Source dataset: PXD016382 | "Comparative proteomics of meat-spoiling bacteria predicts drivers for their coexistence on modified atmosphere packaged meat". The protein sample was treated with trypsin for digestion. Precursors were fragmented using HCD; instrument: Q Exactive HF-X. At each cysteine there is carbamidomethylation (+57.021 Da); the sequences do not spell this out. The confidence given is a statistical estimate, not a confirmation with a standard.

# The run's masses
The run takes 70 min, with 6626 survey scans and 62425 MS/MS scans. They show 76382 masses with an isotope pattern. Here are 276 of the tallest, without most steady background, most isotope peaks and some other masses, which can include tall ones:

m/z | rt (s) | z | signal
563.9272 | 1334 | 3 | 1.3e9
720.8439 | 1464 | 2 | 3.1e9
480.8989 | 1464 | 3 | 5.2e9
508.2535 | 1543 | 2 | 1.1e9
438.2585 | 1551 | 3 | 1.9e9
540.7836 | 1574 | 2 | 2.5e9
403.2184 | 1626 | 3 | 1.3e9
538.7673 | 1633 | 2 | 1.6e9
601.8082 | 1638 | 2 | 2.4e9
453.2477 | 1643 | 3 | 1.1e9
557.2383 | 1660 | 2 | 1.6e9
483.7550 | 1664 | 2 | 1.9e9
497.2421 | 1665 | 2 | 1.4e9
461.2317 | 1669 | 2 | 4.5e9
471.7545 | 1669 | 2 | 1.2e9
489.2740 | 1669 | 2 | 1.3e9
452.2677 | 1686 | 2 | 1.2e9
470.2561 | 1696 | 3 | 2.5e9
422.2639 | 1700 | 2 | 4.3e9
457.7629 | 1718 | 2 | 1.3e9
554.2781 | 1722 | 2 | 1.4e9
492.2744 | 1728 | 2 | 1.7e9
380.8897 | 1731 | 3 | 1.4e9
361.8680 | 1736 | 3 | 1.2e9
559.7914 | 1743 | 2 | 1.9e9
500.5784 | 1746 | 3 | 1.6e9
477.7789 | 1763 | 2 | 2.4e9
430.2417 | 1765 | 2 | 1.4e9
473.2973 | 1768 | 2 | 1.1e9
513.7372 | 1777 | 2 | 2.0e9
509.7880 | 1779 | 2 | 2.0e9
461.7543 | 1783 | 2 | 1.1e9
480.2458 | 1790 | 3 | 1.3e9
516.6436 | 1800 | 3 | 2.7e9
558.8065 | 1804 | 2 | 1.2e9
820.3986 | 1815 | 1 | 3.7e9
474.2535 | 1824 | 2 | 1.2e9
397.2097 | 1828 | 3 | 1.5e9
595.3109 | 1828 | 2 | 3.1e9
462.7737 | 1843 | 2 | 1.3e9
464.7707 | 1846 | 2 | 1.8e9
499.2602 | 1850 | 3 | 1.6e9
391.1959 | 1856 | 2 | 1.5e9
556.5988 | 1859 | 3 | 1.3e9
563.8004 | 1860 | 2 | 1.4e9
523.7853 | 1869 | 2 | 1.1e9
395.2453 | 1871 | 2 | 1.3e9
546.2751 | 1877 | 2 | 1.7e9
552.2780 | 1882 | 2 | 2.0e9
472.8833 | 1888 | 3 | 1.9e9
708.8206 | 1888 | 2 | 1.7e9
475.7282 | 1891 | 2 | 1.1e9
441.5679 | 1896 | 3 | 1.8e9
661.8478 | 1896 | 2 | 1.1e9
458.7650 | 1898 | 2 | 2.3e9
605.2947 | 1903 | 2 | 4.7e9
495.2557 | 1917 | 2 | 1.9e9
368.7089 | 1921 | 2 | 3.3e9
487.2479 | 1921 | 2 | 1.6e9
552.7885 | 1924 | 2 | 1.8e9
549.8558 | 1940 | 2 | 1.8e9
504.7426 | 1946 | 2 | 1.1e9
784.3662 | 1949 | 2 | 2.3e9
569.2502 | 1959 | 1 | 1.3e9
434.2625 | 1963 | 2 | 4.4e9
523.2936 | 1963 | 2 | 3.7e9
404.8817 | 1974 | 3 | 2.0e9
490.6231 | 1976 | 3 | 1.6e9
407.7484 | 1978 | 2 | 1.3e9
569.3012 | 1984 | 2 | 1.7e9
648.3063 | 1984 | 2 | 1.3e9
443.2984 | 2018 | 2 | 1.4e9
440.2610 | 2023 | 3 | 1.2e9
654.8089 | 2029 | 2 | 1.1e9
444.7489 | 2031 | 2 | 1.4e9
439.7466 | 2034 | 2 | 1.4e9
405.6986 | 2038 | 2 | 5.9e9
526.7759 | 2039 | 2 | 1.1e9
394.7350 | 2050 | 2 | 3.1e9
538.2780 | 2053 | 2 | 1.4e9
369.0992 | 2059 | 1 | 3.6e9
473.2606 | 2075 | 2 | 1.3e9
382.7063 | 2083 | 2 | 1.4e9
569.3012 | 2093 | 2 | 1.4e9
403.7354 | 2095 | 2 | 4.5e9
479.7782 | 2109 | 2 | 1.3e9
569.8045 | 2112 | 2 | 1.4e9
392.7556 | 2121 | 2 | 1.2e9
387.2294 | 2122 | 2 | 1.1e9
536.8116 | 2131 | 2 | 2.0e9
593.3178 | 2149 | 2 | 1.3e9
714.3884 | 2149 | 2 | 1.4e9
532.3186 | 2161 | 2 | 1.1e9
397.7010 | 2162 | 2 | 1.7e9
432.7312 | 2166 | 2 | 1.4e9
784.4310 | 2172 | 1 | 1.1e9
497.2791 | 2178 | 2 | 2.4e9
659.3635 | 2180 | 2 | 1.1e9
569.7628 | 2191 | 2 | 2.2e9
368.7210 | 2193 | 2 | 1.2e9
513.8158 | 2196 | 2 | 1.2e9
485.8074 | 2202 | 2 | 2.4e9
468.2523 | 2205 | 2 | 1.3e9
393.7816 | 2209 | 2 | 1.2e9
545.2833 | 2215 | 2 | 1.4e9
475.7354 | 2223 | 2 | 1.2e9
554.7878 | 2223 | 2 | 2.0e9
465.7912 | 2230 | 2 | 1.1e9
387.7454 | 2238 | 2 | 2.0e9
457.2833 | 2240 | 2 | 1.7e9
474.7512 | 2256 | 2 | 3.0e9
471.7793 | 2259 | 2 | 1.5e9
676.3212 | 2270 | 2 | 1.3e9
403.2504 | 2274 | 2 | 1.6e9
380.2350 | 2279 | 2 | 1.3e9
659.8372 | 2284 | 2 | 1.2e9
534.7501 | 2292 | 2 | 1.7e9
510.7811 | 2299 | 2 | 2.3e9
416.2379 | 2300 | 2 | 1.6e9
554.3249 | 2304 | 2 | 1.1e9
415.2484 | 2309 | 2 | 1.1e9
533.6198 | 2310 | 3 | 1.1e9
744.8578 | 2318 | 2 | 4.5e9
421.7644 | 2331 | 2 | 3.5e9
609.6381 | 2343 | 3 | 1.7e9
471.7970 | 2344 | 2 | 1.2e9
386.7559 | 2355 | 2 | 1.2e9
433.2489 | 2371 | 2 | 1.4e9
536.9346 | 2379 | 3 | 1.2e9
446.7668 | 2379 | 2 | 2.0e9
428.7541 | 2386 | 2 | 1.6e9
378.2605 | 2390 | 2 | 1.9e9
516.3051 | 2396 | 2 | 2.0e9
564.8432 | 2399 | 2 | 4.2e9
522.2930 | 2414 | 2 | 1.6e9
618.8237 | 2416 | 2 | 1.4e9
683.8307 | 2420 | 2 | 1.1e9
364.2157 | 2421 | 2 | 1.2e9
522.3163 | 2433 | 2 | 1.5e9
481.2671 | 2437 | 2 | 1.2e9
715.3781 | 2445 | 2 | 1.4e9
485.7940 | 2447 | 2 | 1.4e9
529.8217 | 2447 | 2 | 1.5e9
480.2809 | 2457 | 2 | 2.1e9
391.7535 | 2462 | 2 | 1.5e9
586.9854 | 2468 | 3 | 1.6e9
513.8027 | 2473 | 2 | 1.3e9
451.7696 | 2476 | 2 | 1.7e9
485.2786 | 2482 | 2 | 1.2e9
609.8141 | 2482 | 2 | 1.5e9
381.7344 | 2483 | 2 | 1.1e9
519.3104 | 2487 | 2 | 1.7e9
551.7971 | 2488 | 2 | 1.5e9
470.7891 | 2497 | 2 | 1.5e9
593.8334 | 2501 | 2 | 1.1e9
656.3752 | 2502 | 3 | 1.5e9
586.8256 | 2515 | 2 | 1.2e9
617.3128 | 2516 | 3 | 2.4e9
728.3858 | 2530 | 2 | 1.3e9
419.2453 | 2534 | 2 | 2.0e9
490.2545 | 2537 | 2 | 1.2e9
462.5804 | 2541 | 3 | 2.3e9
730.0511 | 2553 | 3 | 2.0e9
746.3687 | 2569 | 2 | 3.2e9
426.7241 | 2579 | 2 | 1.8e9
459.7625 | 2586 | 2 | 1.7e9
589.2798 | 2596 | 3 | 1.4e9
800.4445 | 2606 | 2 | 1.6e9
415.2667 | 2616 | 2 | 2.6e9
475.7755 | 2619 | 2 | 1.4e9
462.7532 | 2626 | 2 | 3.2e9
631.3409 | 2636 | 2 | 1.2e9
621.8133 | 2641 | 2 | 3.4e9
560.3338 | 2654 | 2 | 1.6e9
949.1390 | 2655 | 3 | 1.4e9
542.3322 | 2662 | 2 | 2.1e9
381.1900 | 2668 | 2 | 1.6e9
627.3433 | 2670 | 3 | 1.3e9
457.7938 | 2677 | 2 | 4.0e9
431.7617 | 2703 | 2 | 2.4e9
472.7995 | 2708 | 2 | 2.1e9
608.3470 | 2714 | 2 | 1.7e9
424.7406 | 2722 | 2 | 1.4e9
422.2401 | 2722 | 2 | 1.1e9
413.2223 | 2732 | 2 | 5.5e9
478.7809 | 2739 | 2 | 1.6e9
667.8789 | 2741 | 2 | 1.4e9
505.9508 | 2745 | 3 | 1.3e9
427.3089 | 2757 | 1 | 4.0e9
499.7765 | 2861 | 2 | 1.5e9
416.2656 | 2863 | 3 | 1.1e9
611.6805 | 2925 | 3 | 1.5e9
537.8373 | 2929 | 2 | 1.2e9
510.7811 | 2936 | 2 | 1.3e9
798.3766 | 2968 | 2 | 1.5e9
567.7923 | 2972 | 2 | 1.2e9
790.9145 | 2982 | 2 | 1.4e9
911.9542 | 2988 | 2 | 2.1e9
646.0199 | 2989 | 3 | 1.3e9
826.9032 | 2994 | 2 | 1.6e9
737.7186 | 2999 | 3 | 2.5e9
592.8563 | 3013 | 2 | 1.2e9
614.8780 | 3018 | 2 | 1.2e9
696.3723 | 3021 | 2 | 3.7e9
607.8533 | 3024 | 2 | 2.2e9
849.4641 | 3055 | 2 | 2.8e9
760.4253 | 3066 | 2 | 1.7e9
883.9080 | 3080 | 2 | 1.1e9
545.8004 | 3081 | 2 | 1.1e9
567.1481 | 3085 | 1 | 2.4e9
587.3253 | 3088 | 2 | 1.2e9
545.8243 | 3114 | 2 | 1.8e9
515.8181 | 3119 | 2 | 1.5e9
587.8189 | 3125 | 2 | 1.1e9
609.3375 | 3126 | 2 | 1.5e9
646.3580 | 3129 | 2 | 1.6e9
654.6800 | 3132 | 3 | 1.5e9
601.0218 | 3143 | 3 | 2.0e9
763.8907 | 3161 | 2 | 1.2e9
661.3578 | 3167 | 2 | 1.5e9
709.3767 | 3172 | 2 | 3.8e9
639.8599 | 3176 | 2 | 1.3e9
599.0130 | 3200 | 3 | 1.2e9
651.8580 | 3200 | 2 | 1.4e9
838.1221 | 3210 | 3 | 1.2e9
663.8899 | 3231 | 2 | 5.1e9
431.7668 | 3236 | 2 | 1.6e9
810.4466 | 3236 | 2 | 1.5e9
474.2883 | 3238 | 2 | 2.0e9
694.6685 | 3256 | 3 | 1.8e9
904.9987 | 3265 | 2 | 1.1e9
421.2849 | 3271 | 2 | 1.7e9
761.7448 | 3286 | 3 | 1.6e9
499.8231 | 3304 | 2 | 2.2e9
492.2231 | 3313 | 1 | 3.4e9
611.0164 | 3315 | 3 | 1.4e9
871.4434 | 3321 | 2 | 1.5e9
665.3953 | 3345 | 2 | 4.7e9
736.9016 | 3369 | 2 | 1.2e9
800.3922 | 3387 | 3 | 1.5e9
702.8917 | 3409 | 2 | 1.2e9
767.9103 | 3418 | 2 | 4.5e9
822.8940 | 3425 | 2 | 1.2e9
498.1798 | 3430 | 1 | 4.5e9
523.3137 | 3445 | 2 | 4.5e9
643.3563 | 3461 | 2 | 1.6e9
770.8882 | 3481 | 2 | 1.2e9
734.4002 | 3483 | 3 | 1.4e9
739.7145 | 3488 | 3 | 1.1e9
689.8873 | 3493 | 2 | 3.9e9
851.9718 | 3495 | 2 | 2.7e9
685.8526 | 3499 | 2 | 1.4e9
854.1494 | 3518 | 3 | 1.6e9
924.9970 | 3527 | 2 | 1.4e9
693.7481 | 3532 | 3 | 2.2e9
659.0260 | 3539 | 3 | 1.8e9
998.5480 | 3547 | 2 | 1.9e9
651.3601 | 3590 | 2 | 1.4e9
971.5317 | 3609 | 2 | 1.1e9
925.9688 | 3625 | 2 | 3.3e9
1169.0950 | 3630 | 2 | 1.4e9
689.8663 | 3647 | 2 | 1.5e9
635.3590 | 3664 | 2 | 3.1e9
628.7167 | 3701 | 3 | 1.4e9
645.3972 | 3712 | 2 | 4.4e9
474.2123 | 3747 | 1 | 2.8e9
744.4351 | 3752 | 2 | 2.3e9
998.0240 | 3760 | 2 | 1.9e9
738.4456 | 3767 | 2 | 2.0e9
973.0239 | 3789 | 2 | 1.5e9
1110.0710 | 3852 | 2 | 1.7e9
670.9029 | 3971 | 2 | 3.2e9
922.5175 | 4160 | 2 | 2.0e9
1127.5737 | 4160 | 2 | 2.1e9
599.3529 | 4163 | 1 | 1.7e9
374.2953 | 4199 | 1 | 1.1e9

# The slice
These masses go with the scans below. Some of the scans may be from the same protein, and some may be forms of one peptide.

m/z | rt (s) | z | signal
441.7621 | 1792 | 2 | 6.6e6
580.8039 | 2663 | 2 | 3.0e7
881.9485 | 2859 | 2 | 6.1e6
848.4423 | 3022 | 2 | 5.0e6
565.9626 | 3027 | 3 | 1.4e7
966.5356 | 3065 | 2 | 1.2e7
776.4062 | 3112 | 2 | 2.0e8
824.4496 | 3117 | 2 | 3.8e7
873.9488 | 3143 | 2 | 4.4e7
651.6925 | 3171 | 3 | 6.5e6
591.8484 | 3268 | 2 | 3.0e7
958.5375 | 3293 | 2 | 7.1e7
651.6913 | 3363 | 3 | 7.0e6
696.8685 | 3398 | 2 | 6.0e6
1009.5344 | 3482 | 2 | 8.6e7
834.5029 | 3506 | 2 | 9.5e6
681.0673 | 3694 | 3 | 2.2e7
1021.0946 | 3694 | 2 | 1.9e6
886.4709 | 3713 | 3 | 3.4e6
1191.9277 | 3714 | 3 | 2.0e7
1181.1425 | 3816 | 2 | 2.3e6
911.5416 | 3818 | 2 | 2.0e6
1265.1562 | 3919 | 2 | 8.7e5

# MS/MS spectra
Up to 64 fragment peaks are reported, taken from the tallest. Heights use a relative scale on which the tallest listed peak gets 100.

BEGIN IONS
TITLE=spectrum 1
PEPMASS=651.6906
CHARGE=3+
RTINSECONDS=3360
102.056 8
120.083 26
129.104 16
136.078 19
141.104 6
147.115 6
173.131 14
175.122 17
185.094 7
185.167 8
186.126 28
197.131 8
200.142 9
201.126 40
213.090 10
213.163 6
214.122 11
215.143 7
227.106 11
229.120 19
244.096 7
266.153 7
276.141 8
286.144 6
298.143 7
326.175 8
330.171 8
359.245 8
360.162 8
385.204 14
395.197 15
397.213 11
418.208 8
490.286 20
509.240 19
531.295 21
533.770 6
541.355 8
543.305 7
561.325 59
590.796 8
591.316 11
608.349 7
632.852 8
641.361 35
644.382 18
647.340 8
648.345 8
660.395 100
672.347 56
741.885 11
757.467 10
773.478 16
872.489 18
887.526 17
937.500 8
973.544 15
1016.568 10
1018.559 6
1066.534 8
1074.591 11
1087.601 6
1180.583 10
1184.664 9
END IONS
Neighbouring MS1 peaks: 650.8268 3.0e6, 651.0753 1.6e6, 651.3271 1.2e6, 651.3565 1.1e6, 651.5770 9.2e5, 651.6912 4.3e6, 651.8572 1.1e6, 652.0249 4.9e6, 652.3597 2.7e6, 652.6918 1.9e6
Fragment annotation: 102.06 = E immonium; 175.12 = y1; 185.17 = IV-CO internal; 197.13 = PV internal; 213.16 = IV internal; 227.11 = EP internal; 244.10 = EN internal; 266.15 = PPA internal; 276.14 = b2; 298.14 = AEP internal; 359.25 = y3; 385.20 = b7 2+; 395.20 = AEPP internal; 397.21 = PVAE internal; 490.29 = y4; 509.24 = PPAEN internal; 533.77 = b10 2+; 543.31 = b5; 561.33 = y5; 590.80 = b11 2+; 608.35 = b6-CH4SO; 632.85 = y12-NH3 2+; 641.36 = y12 2+; 647.34 = b12 2+; 660.40 = y6; 672.35 = b6; 773.48 = y7; 887.53 = y8; 937.50 = b9; 1016.57 = y9; 1066.53 = b10; 1087.60 = y10; 1180.58 = b11; 1184.66 = y11
Putative peptide: KM(ox)PVAEPPAENIVAMIAR (99%)
Further peaks fit a co-eluting peptide: DLTTDLIINER/2 at m/z 651.86, with 229.12 = b2; 330.17 = b3; 418.21 = y3; 531.30 = y4; 644.38 = y5; 757.47 = y6; 973.54 = y8; 1074.59 = y9

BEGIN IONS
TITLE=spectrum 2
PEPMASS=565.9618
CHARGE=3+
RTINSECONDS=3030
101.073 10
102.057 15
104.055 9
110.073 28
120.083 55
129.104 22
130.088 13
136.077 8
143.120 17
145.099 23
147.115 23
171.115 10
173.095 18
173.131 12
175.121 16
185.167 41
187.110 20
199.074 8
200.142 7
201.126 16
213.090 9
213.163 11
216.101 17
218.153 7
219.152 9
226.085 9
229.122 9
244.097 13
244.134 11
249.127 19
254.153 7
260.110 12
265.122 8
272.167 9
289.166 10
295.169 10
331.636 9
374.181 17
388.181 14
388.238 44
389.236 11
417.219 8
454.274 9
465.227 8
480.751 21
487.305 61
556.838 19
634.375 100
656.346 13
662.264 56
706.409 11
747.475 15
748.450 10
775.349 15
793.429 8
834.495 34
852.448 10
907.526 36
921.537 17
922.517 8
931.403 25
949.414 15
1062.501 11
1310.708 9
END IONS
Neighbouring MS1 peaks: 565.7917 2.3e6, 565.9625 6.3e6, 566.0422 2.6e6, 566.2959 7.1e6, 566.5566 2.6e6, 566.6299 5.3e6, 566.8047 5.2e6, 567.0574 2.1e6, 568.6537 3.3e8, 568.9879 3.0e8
Fragment annotation: 102.06 = E immonium; 104.06 = M immonium; 120.08 = F immonium; 173.13 = LS-CO internal; 175.12 = y1; 201.13 = LS internal; 216.10 = EN-CO internal; 226.09 = EN-H2O internal; 244.10 = EN internal; 289.17 = y2; 331.64 = b5 2+; 388.18 = b6 2+; 388.24 = y3; 487.31 = y4; 634.38 = y5; 662.26 = b5; 775.35 = b6; 834.50 = y7; 931.40 = b8-H2O; 949.41 = b8; 1062.50 = b9
Putative peptide: M(ox)RDENLSSLFVVNR (99%)

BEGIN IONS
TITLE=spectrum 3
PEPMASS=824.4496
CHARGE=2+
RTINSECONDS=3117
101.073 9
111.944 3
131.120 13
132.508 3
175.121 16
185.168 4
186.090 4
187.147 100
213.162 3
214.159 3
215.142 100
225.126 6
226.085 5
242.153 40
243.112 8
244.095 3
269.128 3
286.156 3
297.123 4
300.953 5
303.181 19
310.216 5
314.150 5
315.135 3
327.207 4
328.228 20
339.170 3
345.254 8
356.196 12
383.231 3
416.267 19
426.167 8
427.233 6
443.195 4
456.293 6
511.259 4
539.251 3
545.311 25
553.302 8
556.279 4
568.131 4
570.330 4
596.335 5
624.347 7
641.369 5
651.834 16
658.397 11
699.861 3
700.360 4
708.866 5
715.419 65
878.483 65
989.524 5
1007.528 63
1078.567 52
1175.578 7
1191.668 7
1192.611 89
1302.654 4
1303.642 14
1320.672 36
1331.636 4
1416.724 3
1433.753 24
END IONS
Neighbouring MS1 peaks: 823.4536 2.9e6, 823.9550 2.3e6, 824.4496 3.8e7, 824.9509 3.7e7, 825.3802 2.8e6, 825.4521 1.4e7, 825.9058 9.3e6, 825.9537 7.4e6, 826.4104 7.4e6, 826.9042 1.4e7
Fragment annotation: 101.07 = Q immonium; 175.12 = y1; 186.09 = NA internal; 187.15 = a2; 214.16 = LQ-CO internal; 215.14 = b2; 242.15 = LQ internal; 243.11 = QN internal; 286.16 = y2-NH3; 297.12 = NAE-H2O internal; 303.18 = y2; 310.22 = b3-H2O; 314.15 = QNA internal; 315.14 = NAE internal; 328.23 = b3; 356.20 = LQN internal; 416.27 = y3; 427.23 = LQNA internal; 443.20 = QNAE internal; 545.31 = y4; 553.30 = b5-NH3; 570.33 = b5; 624.35 = b6-NH3; 641.37 = b6; 651.83 = y11-H2O 2+; 658.40 = y5; 708.87 = y12-NH3 2+; 715.42 = y6; 878.48 = y7; 989.52 = y8-H2O; 1007.53 = y8; 1078.57 = y9; 1175.58 = y10-NH3; 1192.61 = y10; 1302.65 = y11-H2O; 1303.64 = y11-NH3; 1320.67 = y11; 1416.72 = y12-NH3; 1433.75 = y12
Putative peptide: TILQNAEYGLEIQR (99%)

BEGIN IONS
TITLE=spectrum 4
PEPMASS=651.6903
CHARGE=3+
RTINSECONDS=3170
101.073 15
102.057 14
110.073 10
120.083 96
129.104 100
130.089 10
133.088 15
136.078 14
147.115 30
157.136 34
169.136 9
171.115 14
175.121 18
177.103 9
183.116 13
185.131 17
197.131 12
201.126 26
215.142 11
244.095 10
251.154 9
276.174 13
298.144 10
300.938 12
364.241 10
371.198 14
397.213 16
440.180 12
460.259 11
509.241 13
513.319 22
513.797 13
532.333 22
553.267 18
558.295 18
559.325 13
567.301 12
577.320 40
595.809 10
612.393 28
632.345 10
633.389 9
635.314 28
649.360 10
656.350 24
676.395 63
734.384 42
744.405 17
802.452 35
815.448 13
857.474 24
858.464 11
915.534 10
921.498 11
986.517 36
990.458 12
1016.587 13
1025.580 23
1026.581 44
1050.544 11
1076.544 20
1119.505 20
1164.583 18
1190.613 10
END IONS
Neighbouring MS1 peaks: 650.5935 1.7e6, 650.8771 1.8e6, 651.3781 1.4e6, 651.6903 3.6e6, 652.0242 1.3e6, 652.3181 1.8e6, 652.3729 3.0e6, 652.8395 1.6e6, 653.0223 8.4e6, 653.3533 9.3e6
Fragment annotation: 102.06 = E immonium; 175.12 = y1; 513.32 = y5-CH4SO; 577.32 = y5; 612.39 = y6-CH4SO; 649.36 = y12 2+; 656.35 = b6; 676.40 = y6; 921.50 = b9; 1050.54 = b10; 1164.58 = b11
Putative peptide: KMPVAEPPAENIVAM(ox)IAR (90%)
Further peaks fit a co-eluting peptide: STVTIGLADALSR/2 at m/z 652.38, with 632.35 = y6; 802.45 = y8; 858.46 = b9; 915.53 = y9; 1016.59 = y10

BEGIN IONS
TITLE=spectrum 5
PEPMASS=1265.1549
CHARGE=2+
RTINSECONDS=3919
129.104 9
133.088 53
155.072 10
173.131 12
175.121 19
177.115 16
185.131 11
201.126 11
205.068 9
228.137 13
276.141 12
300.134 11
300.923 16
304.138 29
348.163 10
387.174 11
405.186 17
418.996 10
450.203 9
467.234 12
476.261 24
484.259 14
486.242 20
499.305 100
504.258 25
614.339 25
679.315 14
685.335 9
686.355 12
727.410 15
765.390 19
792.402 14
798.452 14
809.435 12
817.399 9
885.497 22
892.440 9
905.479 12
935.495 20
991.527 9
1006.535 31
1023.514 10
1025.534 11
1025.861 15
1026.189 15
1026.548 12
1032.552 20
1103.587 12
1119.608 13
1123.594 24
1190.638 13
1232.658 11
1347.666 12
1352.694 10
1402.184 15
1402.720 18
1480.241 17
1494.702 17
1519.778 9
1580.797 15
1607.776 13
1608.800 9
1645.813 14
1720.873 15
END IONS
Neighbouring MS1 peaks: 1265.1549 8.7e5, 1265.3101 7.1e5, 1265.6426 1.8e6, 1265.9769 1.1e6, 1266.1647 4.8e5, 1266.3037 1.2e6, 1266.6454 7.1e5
Fragment annotation: 175.12 = y1; 185.13 = b2; 300.13 = ANN internal; 467.23 = b5-NH3; 484.26 = b5; 499.31 = y4; 614.34 = y5; 679.32 = b7-NH3; 727.41 = y6; 792.40 = b8-NH3; 798.45 = y7; 809.44 = b8; 885.50 = y8; 905.48 = b9-NH3; 991.53 = y18-CH4SO 2+; 1023.51 = y18 2+; 1032.55 = y9; 1103.59 = y10; 1232.66 = y11; 1347.67 = y12; 1494.70 = y13; 1607.78 = y14; 1720.87 = y15
Putative peptide: ALANNPDILLM(ox)DEAFSALDPLNR (99%)

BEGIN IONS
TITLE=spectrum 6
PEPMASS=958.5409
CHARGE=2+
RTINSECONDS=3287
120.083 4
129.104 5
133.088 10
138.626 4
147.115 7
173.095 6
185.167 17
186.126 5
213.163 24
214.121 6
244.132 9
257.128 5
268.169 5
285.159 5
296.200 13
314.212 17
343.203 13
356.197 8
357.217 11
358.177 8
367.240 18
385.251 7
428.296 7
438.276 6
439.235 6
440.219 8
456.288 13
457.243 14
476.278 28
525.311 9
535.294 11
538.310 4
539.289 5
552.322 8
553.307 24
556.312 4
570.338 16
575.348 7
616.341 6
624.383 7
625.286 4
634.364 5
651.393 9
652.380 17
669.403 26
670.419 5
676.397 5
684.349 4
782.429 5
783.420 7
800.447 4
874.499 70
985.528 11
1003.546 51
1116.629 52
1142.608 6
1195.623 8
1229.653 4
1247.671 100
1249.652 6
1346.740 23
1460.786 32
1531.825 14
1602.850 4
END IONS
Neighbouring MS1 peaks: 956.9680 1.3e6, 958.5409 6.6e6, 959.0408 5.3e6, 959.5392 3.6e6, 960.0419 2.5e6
Fragment annotation: 129.10 = y1-H2O; 147.12 = y1; 173.10 = TA internal; 185.17 = a2; 186.13 = NV-CO internal; 213.16 = b2; 214.12 = NV internal; 244.13 = TAA internal; 257.13 = AAN internal; 285.16 = ANV internal; 296.20 = b3-H2O; 314.21 = b3; 356.20 = AANV internal; 357.22 = LTAA internal; 358.18 = TAAN internal; 367.24 = b4-H2O; 385.25 = b4; 428.30 = a5; 438.28 = b5-H2O; 456.29 = b5; 476.28 = y4; 552.32 = b6-H2O; 553.31 = b6-NH3; 570.34 = b6; 575.35 = y5; 651.39 = b7-H2O; 652.38 = b7-NH3; 669.40 = b7; 676.40 = y6; 782.43 = b8-H2O; 783.42 = b8-NH3; 800.45 = b8; 874.50 = y8; 985.53 = y9-H2O; 1003.55 = y9; 1116.63 = y10; 1229.65 = y11-H2O; 1247.67 = y11; 1346.74 = y12; 1460.79 = y13; 1531.83 = y14; 1602.85 = y15
Putative peptide: VLTAANVMIEPTTVSLEK (99%)

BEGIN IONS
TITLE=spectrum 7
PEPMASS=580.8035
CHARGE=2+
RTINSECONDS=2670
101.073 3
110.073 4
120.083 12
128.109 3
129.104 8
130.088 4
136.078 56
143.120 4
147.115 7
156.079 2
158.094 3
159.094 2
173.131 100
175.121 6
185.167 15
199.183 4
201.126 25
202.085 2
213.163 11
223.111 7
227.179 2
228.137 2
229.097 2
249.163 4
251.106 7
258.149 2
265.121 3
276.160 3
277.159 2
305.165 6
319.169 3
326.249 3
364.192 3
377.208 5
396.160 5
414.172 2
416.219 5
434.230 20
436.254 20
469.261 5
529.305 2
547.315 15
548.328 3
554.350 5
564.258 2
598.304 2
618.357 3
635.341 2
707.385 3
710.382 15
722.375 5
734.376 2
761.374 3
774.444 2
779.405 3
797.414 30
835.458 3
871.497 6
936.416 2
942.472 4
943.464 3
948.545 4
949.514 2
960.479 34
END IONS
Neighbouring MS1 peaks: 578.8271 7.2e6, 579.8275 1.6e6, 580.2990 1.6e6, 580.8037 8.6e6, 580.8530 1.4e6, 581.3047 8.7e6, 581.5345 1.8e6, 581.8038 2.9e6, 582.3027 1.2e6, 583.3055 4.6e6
Fragment annotation: 129.10 = y1-H2O; 130.09 = y1-NH3; 136.08 = Y immonium; 147.12 = y1; 173.13 = a2; 201.13 = b2; 223.11 = YS-CO internal; 249.16 = LY-CO internal; 251.11 = YS internal; 258.15 = y2-H2O; 276.16 = y2; 277.16 = LY internal; 364.19 = b3; 377.21 = y3; 396.16 = YSY-H2O internal; 414.17 = YSY internal; 416.22 = y4-H2O; 434.23 = y4; 529.31 = y5-H2O; 547.32 = y5; 710.38 = y6; 779.41 = y7-H2O; 797.41 = y7; 942.47 = y8-H2O; 960.48 = y8
Putative peptide: SLYSYIGTEK (99%)

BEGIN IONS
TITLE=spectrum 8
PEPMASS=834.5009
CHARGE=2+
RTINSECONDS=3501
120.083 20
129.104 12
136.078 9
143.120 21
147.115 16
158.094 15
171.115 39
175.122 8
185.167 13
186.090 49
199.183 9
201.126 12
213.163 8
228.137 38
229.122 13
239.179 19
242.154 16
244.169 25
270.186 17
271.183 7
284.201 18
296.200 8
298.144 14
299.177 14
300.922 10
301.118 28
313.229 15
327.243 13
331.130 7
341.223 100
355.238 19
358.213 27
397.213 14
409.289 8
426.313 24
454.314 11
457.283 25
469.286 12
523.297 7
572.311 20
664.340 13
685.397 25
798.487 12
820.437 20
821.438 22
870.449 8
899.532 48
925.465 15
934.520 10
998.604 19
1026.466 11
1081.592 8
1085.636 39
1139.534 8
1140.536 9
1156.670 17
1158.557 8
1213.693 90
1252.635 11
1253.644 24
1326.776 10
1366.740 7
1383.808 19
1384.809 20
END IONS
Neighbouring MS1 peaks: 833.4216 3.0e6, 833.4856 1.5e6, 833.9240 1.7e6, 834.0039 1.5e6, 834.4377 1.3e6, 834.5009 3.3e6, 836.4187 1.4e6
Fragment annotation: none made
Putative peptide: no confident match

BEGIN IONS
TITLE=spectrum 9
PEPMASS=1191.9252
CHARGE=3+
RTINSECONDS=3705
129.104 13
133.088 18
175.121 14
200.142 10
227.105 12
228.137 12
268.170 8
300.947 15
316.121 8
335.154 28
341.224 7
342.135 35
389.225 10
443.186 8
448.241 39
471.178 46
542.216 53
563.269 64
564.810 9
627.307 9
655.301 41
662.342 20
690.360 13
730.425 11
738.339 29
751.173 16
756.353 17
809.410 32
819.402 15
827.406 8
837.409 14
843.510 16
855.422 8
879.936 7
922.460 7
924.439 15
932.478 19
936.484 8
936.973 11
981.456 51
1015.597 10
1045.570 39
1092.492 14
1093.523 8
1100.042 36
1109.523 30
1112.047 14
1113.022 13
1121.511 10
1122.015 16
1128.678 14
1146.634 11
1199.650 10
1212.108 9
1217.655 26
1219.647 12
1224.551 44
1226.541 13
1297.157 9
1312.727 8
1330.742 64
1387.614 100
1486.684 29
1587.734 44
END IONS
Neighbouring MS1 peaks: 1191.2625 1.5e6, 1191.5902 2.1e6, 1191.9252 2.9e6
Fragment annotation: none made
Putative peptide: not identified

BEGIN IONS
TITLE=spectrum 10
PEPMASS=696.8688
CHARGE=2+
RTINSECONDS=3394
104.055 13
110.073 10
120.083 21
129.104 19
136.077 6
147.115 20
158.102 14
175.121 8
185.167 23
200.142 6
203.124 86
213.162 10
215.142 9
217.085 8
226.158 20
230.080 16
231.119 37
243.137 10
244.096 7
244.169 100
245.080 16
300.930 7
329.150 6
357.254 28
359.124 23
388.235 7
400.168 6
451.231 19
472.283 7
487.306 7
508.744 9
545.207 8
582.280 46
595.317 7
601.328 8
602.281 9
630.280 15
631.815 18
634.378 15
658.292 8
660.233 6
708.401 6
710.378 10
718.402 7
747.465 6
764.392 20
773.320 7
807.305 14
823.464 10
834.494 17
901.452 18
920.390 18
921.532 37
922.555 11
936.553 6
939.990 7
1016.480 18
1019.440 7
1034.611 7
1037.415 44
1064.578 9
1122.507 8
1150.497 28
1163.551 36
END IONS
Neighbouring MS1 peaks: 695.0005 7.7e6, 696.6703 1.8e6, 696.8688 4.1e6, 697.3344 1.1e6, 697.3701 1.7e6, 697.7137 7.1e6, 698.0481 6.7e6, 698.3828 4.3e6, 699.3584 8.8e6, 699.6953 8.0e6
Compared with scan 2, the neutral mass is about 303.14 Da lighter. Shared peaks include that scan's y1, y3, y4, y5 and y7. Moved by the same mass: that scan's b5 to 359.12 (b3 here).
Fragment annotation: 120.08 = F immonium; 175.12 = y1; 217.09 = a2; 245.08 = b2; 359.12 = b3; 388.24 = y3; 487.31 = y4; 634.38 = y5; 747.47 = y6; 834.49 = y7; 921.53 = y8; 1034.61 = y9
Putative peptide: DENLSSLFVVNR (99%)
Further peaks fit a co-eluting peptide: NDVDQLLFSVDK/2 at m/z 696.86, with 147.12 = y1; 230.08 = b2; 329.15 = b3; 595.32 = y5; 708.40 = y6; 1064.58 = y9

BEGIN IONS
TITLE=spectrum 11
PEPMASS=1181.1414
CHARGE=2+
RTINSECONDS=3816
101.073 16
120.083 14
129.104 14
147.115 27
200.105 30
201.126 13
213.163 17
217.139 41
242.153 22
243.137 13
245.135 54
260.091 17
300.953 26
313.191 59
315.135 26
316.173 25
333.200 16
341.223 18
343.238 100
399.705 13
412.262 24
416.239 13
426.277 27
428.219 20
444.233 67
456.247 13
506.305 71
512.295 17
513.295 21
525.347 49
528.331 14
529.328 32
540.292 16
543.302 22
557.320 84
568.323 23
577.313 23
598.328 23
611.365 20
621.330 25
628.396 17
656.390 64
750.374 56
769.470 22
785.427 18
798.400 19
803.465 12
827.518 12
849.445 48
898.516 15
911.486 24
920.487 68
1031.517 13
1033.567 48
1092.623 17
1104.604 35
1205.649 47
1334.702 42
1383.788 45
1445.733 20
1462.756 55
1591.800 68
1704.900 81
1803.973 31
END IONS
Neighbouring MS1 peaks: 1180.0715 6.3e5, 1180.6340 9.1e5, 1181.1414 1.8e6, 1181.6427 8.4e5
Fragment annotation: 101.07 = Q immonium; 129.10 = y1-H2O; 147.12 = y1; 200.11 = AQ internal; 213.16 = LV internal; 217.14 = a2; 242.15 = QL internal; 243.14 = LE internal; 245.14 = b2; 313.19 = LAQ internal; 316.17 = b3; 341.22 = QLV internal; 343.24 = y3; 412.26 = AQLV internal; 416.24 = a4; 426.28 = LAQL internal; 444.23 = b4; 506.31 = y4; 540.29 = b5-NH3; 557.32 = b5; 621.33 = y5; 628.40 = a6; 656.39 = b6; 750.37 = y6; 769.47 = b7; 849.45 = y7; 898.52 = b8; 920.49 = y8; 1033.57 = y9; 1104.60 = y10; 1205.65 = y11; 1334.70 = y12; 1445.73 = y13-NH3; 1462.76 = y13; 1591.80 = y14; 1704.90 = y15; 1803.97 = y16
Putative peptide: MLAQLVLEQETALAVEDYPVK at M+1 (99%)

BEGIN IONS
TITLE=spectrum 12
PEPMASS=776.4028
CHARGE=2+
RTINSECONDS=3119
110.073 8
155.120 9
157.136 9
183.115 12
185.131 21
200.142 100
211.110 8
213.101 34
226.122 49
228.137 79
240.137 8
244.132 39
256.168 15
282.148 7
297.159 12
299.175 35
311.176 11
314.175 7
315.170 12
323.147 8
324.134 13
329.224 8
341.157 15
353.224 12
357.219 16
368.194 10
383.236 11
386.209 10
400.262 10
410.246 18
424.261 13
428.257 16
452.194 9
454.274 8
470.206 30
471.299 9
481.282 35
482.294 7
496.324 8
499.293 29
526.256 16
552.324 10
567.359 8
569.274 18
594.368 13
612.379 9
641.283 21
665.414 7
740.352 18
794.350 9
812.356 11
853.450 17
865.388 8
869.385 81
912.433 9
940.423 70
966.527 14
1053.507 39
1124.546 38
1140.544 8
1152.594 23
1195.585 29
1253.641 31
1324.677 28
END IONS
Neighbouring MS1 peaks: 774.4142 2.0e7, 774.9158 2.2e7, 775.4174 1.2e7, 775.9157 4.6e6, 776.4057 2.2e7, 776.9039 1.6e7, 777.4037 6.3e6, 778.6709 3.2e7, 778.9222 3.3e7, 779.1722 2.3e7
Fragment annotation: 110.07 = H immonium; 157.14 = LA-CO internal; 185.13 = LA internal; 213.10 = y2; 226.12 = b3-H2O; 244.13 = b3; 256.17 = LAA internal; 324.13 = y3-NH3; 329.22 = a4; 341.16 = y3; 357.22 = b4; 400.26 = a5; 410.25 = b5-H2O; 428.26 = b5; 452.19 = y4-H2O; 470.21 = y4; 471.30 = a6; 481.28 = b6-H2O; 499.29 = b6; 569.27 = y5; 594.37 = b7-H2O; 612.38 = b7; 794.35 = y7-H2O; 812.36 = y7; 869.39 = y8; 940.42 = y9; 1053.51 = y10; 1124.55 = y11; 1195.59 = y12
Putative peptide: GSVLAALAGNEVEQHG (99%)
Further peaks fit a co-eluting peptide: NLATGELLVDTYDK/2 at m/z 776.41, with 228.14 = b2; 299.18 = b3; 526.26 = y4; 641.28 = y5; 740.35 = y6; 966.53 = y8; 1152.59 = y10; 1253.64 = y11; 1324.68 = y12

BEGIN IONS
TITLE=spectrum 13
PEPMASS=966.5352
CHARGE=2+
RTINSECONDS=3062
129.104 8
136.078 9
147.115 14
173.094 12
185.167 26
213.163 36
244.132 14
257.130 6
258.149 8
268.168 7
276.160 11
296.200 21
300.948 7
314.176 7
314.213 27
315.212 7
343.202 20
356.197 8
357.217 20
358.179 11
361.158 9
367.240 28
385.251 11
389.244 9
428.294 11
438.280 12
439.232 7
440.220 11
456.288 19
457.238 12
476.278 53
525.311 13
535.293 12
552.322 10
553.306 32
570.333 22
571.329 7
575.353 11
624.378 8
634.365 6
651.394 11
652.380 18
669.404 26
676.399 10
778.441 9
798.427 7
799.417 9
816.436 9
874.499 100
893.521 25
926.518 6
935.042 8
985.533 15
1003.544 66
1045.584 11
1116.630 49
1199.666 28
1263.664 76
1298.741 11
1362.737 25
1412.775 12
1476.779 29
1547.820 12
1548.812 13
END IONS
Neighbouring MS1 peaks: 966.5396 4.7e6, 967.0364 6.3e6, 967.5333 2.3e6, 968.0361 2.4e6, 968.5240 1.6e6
Compared with scan 6, the neutral mass is about 15.99 Da heavier. Recurring here: scan 6's b7, y1, y4, y5, y6, y8, y9 and y10. Shifted by that mass: scan 6's b8 to 816.44, y11 to 1263.66, y12 to 1362.74, y13 to 1476.78, y14 to 1547.82.
Fragment annotation: 129.10 = y1-H2O; 147.12 = y1; 173.09 = TA internal; 185.17 = a2; 213.16 = b2; 244.13 = TAA internal; 257.13 = AAN internal; 258.15 = y2-H2O; 276.16 = y2; 296.20 = b3-H2O; 314.21 = b3; 356.20 = AANV internal; 357.22 = LTAA internal; 358.18 = TAAN internal; 361.16 = NVM(ox) internal; 367.24 = b4-H2O; 385.25 = b4; 389.24 = y3; 428.29 = a5; 438.28 = b5-H2O; 456.29 = b5; 476.28 = y4; 552.32 = b6-H2O; 553.31 = b6-NH3; 570.33 = b6; 575.35 = y5; 651.39 = b7-H2O; 652.38 = b7-NH3; 669.40 = b7; 676.40 = y6; 798.43 = b8-H2O; 799.42 = b8-NH3; 816.44 = b8; 874.50 = y8; 985.53 = y9-H2O; 1003.54 = y9; 1116.63 = y10; 1199.67 = y11-CH4SO; 1263.66 = y11; 1298.74 = y12-CH4SO; 1362.74 = y12; 1412.78 = y13-CH4SO; 1476.78 = y13; 1547.82 = y14; 1548.81 = y14 iso1
Putative peptide: VLTAANVM(ox)IEPTTVSLEK (99%)

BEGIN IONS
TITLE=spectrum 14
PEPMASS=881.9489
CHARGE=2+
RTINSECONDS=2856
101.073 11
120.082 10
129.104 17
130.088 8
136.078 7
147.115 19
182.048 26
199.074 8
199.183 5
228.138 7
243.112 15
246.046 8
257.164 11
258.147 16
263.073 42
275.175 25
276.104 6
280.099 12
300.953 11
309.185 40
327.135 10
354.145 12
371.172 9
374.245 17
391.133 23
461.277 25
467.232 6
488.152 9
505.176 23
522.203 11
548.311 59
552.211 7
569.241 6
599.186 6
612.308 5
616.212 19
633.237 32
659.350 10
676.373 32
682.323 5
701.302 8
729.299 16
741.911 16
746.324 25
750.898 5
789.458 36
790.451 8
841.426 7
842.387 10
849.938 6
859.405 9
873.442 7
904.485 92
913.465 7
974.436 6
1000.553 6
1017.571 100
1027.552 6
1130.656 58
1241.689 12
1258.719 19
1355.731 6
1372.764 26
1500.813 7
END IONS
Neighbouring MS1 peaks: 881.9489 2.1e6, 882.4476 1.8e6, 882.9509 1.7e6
Fragment annotation: 101.07 = Q immonium; 129.10 = y1-H2O; 130.09 = y1-NH3; 147.12 = y1; 199.07 = b2-CH4SO; 228.14 = VQ internal; 243.11 = QN internal; 257.16 = y2-H2O; 258.15 = y2-NH3; 263.07 = b2; 275.18 = y2; 276.10 = M(ox)Q internal; 327.14 = b3-CH4SO; 371.17 = QNQ internal; 374.25 = y3; 391.13 = b3; 461.28 = y4; 488.15 = b4-NH3; 505.18 = b4; 548.31 = y5; 569.24 = b5-CH4SO; 616.21 = b5-NH3; 633.24 = b5; 659.35 = y6-NH3; 676.37 = y6; 682.32 = b6-CH4SO; 729.30 = b6-NH3; 741.91 = y13-H2O 2+; 746.32 = b6; 789.46 = y7; 842.39 = b7-NH3; 859.41 = b7; 904.49 = y8; 974.44 = b8; 1000.55 = y9-NH3; 1017.57 = y9; 1130.66 = y10; 1241.69 = y11-NH3; 1258.72 = y11; 1355.73 = y12-NH3; 1372.76 = y12; 1500.81 = y13
Putative peptide: DM(ox)QNQLLDLQSSVQK (99%)

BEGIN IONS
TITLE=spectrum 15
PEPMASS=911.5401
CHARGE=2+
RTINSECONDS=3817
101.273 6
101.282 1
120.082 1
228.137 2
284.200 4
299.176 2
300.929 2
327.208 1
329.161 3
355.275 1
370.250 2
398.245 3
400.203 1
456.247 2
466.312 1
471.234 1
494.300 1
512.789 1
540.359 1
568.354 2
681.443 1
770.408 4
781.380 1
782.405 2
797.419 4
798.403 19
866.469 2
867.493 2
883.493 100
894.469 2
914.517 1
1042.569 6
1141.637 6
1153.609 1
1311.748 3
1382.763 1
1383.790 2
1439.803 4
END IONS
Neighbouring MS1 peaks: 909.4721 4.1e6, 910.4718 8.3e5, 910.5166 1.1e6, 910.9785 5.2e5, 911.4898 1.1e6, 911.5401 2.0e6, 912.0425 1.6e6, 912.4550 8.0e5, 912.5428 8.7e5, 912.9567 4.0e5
Fragment annotation: 120.08 = F immonium; 284.20 = b3; 494.30 = y4; 512.79 = y10-H2O 2+; 540.36 = a7; 568.35 = b7; 681.44 = b8; 914.52 = y8; 1042.57 = y10; 1141.64 = y11; 1311.75 = y13; 1439.80 = y15
Putative peptide: IGIVGAGIVGATTAFYLAK (90%)

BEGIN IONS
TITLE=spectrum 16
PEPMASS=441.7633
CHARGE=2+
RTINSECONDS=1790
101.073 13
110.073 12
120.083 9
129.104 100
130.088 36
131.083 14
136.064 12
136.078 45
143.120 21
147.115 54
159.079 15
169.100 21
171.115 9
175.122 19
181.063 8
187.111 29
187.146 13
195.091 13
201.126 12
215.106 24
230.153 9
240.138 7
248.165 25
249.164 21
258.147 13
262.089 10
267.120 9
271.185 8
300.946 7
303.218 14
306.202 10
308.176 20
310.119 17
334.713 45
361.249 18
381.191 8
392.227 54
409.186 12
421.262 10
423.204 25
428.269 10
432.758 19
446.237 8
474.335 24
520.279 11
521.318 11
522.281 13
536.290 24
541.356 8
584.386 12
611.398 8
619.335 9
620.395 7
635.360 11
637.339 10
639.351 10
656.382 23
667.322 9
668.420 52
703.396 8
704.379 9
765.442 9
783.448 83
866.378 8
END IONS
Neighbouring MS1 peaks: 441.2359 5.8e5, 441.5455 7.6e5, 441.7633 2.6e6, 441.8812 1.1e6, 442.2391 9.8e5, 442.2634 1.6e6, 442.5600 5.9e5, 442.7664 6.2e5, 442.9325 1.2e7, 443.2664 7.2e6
Fragment annotation: 110.07 = H immonium; 129.10 = y1-H2O; 130.09 = y1-NH3; 147.12 = y1; 187.11 = a2; 195.09 = GH internal; 215.11 = b2; 230.15 = y2-H2O; 248.17 = y2; 306.20 = y5 2+; 308.18 = GHL internal; 310.12 = DGH internal; 334.71 = y6 2+; 361.25 = y3; 381.19 = a4; 392.23 = y7 2+; 409.19 = b4; 421.26 = GHLL internal; 423.20 = DGHL internal; 432.76 = precursor-H2O 2+; 474.34 = y4; 611.40 = y5; 635.36 = b6; 668.42 = y6; 765.44 = y7-H2O; 783.45 = y7
Putative peptide: VDGHLLTK (99%)

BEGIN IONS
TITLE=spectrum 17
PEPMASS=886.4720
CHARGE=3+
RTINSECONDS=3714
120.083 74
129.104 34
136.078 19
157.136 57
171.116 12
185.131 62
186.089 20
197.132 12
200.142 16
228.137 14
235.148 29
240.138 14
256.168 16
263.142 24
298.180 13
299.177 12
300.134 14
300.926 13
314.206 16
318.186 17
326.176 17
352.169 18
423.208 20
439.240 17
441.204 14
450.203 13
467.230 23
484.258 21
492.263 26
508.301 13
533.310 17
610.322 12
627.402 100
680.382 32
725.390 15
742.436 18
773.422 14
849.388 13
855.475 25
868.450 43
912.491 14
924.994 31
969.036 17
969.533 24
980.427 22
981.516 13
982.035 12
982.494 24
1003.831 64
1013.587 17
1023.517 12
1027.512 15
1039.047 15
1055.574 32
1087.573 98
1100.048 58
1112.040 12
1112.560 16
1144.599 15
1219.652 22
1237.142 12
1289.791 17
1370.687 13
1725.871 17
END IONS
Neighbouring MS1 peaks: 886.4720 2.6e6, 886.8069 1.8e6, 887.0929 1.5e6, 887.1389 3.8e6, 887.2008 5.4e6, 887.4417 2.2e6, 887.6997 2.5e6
Compared with scan 5, this peptide measures about 128.10 Da heavier. The peaks in common include scan 5's b2 and b5. Moved by the same mass, divided by the ion's charge: scan 5's y4 to 627.40 (y5 here), y5 to 742.44 (y6 here), y8 to 1013.59 (y9 here), y18 2+ to 1087.57 (y19 2+ here).
Fragment annotation: 120.08 = F immonium; 129.10 = y1-H2O; 157.14 = a2; 185.13 = b2; 186.09 = AN internal; 200.14 = LN-CO internal; 228.14 = LN internal; 256.17 = b3; 299.18 = LAN internal; 300.13 = ANN internal; 314.21 = y5 2+; 326.18 = PDI internal; 467.23 = b5-NH3; 484.26 = b5; 627.40 = y5; 742.44 = y6; 868.45 = y15 2+; 924.99 = y16 2+; 1013.59 = y9; 1039.05 = y18 2+; 1055.57 = y19-CH4SO 2+; 1087.57 = y19 2+; 1144.60 = y20 2+; 1237.14 = y22 2+
Putative peptide: ALANNPDILLM(ox)DEAFSALDPLNRK (90%)

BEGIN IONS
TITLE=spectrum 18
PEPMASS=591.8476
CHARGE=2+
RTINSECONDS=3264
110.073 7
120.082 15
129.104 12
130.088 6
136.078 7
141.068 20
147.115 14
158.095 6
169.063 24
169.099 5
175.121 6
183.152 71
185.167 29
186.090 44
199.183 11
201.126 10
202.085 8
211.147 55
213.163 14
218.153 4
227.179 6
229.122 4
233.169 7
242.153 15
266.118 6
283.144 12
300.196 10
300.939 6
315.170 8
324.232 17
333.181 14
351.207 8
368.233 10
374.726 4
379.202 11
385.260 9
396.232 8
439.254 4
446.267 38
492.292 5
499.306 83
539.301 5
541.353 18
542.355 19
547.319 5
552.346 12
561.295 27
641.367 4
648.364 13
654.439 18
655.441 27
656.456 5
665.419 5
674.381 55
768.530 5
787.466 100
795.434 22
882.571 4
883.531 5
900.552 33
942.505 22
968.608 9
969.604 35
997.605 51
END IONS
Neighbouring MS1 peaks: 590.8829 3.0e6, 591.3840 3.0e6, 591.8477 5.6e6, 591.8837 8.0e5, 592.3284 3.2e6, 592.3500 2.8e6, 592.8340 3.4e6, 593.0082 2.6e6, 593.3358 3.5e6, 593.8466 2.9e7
Fragment annotation: 129.10 = y1-H2O; 130.09 = y1-NH3; 147.12 = y1; 158.10 = a2; 169.06 = b2-NH3; 183.15 = PL-CO internal; 186.09 = b2; 199.18 = LL-CO internal; 201.13 = LD-CO internal; 211.15 = PL internal; 227.18 = LL internal; 229.12 = LD internal; 266.12 = b3-NH3; 283.14 = b3; 315.17 = y3-H2O; 324.23 = PLL internal; 333.18 = y3; 368.23 = a4; 379.20 = b4-NH3; 396.23 = b4; 446.27 = y4; 492.29 = b5-NH3; 499.31 = y9 2+; 547.32 = y10-H2O 2+; 552.35 = PLLLD internal; 561.30 = y5; 674.38 = y6; 787.47 = y7; 883.53 = y8-NH3; 900.55 = y8; 997.61 = y9
Putative peptide: ANPLLLDLGEK (99%)
Further peaks fit a co-eluting peptide: VISNIIGVPLR/2 at m/z 590.88, with 175.12 = y1; 213.16 = b2; 300.20 = b3; 385.26 = y3; 541.35 = y5; 654.44 = y6

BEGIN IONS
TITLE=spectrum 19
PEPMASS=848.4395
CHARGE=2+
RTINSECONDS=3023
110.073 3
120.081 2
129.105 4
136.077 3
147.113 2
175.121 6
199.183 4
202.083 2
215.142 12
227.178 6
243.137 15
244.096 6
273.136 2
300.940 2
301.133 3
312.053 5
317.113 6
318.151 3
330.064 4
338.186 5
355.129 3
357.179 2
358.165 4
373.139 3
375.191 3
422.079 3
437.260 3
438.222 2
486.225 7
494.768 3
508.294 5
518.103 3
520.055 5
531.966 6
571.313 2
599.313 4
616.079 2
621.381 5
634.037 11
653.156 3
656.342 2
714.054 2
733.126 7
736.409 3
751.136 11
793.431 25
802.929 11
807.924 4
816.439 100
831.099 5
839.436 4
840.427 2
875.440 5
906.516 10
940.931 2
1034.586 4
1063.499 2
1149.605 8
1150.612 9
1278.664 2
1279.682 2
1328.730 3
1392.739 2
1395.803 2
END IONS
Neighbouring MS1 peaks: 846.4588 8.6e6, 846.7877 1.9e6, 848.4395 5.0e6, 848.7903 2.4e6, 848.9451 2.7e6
Fragment annotation: 120.08 = F immonium; 175.12 = y1; 839.44 = precursor-H2O 2+; 1034.59 = y9; 1392.74 = y12
Putative peptide: M(ox)RDENLSSLFVVNR (60%)

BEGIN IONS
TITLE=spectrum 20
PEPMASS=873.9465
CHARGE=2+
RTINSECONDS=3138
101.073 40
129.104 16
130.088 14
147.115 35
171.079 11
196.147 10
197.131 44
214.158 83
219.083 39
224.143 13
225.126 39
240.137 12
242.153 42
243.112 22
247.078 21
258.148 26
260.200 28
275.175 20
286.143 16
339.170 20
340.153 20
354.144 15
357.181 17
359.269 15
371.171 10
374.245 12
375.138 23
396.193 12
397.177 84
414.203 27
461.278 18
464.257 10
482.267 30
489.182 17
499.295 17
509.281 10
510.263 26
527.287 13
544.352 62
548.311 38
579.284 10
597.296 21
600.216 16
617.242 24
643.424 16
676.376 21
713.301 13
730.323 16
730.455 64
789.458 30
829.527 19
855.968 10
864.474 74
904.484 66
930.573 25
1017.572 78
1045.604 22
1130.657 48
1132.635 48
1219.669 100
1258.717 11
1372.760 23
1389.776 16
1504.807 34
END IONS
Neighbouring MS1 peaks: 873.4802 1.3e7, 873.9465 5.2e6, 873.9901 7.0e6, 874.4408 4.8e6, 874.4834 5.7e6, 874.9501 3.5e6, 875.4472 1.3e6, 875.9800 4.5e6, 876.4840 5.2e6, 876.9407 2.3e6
Relative to scan 14, this peptide measures about 16.00 Da lighter. Recurring here: scan 14's y5, y6, y7, y8, y9, y10, y11 and y12. Moved by the same mass: that scan's b3 to 375.14, b4 to 489.18, b5 to 617.24, b6 to 730.32.
Fragment annotation: 101.07 = Q immonium; 129.10 = y1-H2O; 130.09 = y1-NH3; 147.12 = y1; 219.08 = a2; 247.08 = b2; 258.15 = y2-NH3; 275.18 = y2; 357.18 = DLQ internal; 371.17 = QNQ internal; 374.25 = y3; 375.14 = b3; 461.28 = y4; 489.18 = b4; 548.31 = y5; 600.22 = b5-NH3; 617.24 = b5; 676.38 = y6; 713.30 = b6-NH3; 730.32 = b6; 789.46 = y7; 904.48 = y8; 1017.57 = y9; 1130.66 = y10; 1258.72 = y11; 1372.76 = y12
Putative peptide: DMQNQLLDLQSSVQK (99%)

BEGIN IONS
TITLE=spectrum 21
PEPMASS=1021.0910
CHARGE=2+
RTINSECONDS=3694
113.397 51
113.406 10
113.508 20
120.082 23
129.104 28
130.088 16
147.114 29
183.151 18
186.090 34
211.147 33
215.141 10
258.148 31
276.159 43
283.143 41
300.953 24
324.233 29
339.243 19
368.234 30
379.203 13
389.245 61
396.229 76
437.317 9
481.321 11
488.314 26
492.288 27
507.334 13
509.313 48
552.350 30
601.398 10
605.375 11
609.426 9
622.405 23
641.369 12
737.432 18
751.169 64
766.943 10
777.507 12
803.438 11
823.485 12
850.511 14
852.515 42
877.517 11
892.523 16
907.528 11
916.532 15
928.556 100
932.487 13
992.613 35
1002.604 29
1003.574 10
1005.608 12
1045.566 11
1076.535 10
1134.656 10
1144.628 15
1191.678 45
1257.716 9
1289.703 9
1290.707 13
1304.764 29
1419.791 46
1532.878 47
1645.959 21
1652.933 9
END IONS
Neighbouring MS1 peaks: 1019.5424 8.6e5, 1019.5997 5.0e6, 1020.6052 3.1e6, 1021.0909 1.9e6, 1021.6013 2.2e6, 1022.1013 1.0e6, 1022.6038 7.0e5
Compared with scan 18, this peptide measures about 858.49 Da heavier. The peaks in common include scan 18's b2, b3, b4 and y1. Moved by the same mass: that scan's y3 to 1191.68 (y10 here), y4 to 1304.76 (y11 here), y5 to 1419.79 (y12 here), y6 to 1532.88 (y13 here), y7 to 1645.96 (y14 here).
Fragment annotation: 120.08 = F immonium; 129.10 = y1-H2O; 130.09 = y1-NH3; 147.11 = y1; 183.15 = PL-CO internal; 186.09 = b2; 211.15 = PL internal; 258.15 = y2-H2O; 276.16 = y2; 283.14 = b3; 324.23 = PLL internal; 368.23 = a4; 379.20 = b4-NH3; 389.25 = y3; 396.23 = b4; 437.32 = PLLL internal; 481.32 = a5; 488.31 = y4; 492.29 = b5-NH3; 509.31 = b5; 552.35 = PLLLD internal; 601.40 = y5; 605.38 = b6-NH3; 622.41 = b6; 737.43 = b7; 766.94 = y13 2+; 823.49 = y14 2+; 850.51 = b8; 877.52 = y7; 907.53 = b9; 928.56 = y16 2+; 1005.61 = y8; 1134.66 = y9; 1191.68 = y10; 1304.76 = y11; 1419.79 = y12; 1532.88 = y13; 1645.96 = y14; 1652.93 = b15
Putative peptide: ANPLLLDLGEKEFLVIEK (90%)

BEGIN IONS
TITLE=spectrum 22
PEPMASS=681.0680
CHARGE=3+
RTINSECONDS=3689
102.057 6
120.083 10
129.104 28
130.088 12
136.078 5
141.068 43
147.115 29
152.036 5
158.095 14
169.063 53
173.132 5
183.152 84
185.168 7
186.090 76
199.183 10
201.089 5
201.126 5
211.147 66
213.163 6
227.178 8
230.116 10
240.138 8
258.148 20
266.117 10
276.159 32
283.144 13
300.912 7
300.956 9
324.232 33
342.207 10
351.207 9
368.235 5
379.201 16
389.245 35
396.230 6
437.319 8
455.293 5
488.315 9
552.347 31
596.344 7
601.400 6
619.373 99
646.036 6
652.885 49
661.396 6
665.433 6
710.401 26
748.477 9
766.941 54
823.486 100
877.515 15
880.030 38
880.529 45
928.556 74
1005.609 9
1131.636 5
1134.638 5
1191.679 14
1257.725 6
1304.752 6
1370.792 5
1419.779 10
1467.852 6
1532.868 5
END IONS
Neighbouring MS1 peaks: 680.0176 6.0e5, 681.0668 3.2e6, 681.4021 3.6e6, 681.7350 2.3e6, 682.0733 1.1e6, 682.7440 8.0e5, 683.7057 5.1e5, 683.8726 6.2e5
Same neutral mass as scan 21, in a different charge state and at about the same time. The peaks in common include scan 21's y7, y8, y10, y11, y13, y13 2+, y14 2+ and y16 2+.
Fragment annotation: 102.06 = E immonium; 120.08 = F immonium; 129.10 = y1-H2O; 130.09 = y1-NH3; 147.12 = y1; 158.10 = a2; 169.06 = b2-NH3; 183.15 = PL-CO internal; 185.17 = LV-CO internal; 186.09 = b2; 199.18 = LL-CO internal; 211.15 = PL internal; 213.16 = LV internal; 227.18 = LL internal; 258.15 = y2-H2O; 266.12 = b3-NH3; 276.16 = y2; 283.14 = b3; 324.23 = PLL internal; 342.21 = LLD internal; 368.24 = a4; 379.20 = b4-NH3; 389.25 = y3; 396.23 = b4; 437.32 = PLLL internal; 455.29 = LLLD internal; 488.32 = y4; 552.35 = PLLLD internal; 596.34 = y10 2+; 601.40 = y5; 619.37 = y16 3+; 652.89 = y11 2+; 665.43 = PLLLDL internal; 710.40 = y12 2+; 748.48 = y6; 766.94 = y13 2+; 823.49 = y14 2+; 877.52 = y7; 880.03 = y15 2+; 880.53 = y15 2+ iso1; 928.56 = y16 2+; 1005.61 = y8; 1191.68 = y10; 1304.75 = y11; 1532.87 = y13
Putative peptide: ANPLLLDLGEKEFLVIEK (99%)

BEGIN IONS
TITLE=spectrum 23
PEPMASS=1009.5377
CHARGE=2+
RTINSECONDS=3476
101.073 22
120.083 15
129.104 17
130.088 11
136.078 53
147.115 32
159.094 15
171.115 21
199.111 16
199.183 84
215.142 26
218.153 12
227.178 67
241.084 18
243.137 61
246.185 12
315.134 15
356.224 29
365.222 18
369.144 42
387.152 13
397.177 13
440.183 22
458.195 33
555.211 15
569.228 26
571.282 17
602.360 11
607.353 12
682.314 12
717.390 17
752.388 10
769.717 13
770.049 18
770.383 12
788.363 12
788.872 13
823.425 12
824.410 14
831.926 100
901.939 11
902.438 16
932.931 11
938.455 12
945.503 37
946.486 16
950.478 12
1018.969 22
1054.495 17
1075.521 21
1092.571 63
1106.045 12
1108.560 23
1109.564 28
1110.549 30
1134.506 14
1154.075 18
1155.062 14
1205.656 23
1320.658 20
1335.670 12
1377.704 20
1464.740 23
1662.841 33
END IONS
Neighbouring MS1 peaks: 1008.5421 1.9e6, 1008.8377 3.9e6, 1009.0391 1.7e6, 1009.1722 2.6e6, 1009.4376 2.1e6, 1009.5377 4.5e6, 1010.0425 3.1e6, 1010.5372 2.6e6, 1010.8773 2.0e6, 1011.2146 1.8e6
Fragment annotation: 101.07 = Q immonium; 120.08 = F immonium; 129.10 = y1-H2O; 130.09 = y1-NH3; 147.12 = y1; 171.12 = PT-CO internal; 199.11 = PT internal; 199.18 = a2; 215.14 = IE-CO internal; 227.18 = b2; 243.14 = IE internal; 246.19 = y2; 356.22 = b3; 458.20 = PTSGD internal; 571.28 = PTSGDI internal; 602.36 = y5; 717.39 = y6; 831.93 = y15 2+; 945.50 = y8; 1092.57 = y9; 1205.66 = y10; 1377.70 = y12; 1464.74 = y13; 1662.84 = y15
Putative peptide: LIEPTSGDIFLDDQDLVK (99%)

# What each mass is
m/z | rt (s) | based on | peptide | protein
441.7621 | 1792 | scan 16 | VDGHLLTK | FAD-dependent oxidoreductase (A0AAW9JU63)
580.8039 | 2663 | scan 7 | SLYSYIGTEK | DUF1642 domain-containing protein (A0AAW9K192)
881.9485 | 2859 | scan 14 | DM(ox)QNQLLDLQSSVQK | Quaternary amine transport ATP-binding protein (A0AAW9KDZ1)
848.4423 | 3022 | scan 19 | M(ox)RDENLSSLFVVNR (uncertain) | Quaternary amine transport ATP-binding protein (A0AAW9KDZ1), if the peptide is right
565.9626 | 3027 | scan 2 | M(ox)RDENLSSLFVVNR | Quaternary amine transport ATP-binding protein (A0AAW9KDZ1)
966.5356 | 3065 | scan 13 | VLTAANVM(ox)IEPTTVSLEK | Quaternary amine transport ATP-binding protein (A0AAW9KDZ1)
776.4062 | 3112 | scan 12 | GSVLAALAGNEVEQHG | Quaternary amine transport ATP-binding protein (A0AAW9KDZ1)
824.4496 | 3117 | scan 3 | TILQNAEYGLEIQR | Quaternary amine transport ATP-binding protein (A0AAW9KDZ1)
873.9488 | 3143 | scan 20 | DMQNQLLDLQSSVQK | Quaternary amine transport ATP-binding protein (A0AAW9KDZ1)
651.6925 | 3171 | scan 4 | KMPVAEPPAENIVAM(ox)IAR | DUF1642 domain-containing protein (A0AAW9K192)
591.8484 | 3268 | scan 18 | ANPLLLDLGEK | DUF1642 domain-containing protein (A0AAW9K192)
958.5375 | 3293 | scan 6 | VLTAANVMIEPTTVSLEK | Quaternary amine transport ATP-binding protein (A0AAW9KDZ1)
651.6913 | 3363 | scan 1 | KM(ox)PVAEPPAENIVAMIAR | DUF1642 domain-containing protein (A0AAW9K192)
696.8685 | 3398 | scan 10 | DENLSSLFVVNR | Quaternary amine transport ATP-binding protein (A0AAW9KDZ1)
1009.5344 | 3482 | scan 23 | LIEPTSGDIFLDDQDLVK | Quaternary amine transport ATP-binding protein (A0AAW9KDZ1)
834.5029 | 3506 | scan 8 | no label | -
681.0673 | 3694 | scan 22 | ANPLLLDLGEKEFLVIEK | DUF1642 domain-containing protein (A0AAW9K192)
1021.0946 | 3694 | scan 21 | ANPLLLDLGEKEFLVIEK | DUF1642 domain-containing protein (A0AAW9K192)
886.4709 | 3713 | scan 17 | ALANNPDILLM(ox)DEAFSALDPLNRK | Quaternary amine transport ATP-binding protein (A0AAW9KDZ1)
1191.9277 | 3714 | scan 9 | no label | -
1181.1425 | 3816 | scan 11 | MLAQLVLEQETALAVEDYPVK at M+1 | FAD-dependent oxidoreductase (A0AAW9JU63)
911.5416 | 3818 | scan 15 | IGIVGAGIVGATTAFYLAK | FAD-dependent oxidoreductase (A0AAW9JU63)
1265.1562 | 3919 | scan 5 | ALANNPDILLM(ox)DEAFSALDPLNR | Quaternary amine transport ATP-binding protein (A0AAW9KDZ1)

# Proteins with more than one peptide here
- Scans 1, 4, 7, 18, 21 and 22: 4 peptides of DUF1642 domain-containing protein (RAK27_05600, A0AAW9K192). These scans cover residues 2-29 and 181-198 of its 198 residues.
- Scans 2, 3, 5, 6, 10, 12, 13, 14, 17, 20 and 23: 9 peptides of Quaternary amine transport ATP-binding protein (RAK27_16970, A0AAW9KDZ1). These scans cover residues 76-93, 121-134, 177-215, 272-289, 299-312 and 382-397 of its 397 residues. Scan 19 may belong here too.
- Scans 11, 15 and 16: 3 peptides of FAD-dependent oxidoreductase (RAK27_10375, A0AAW9JU63). These scans cover residues 6-24, 152-159 and 349-369 of its 374 residues.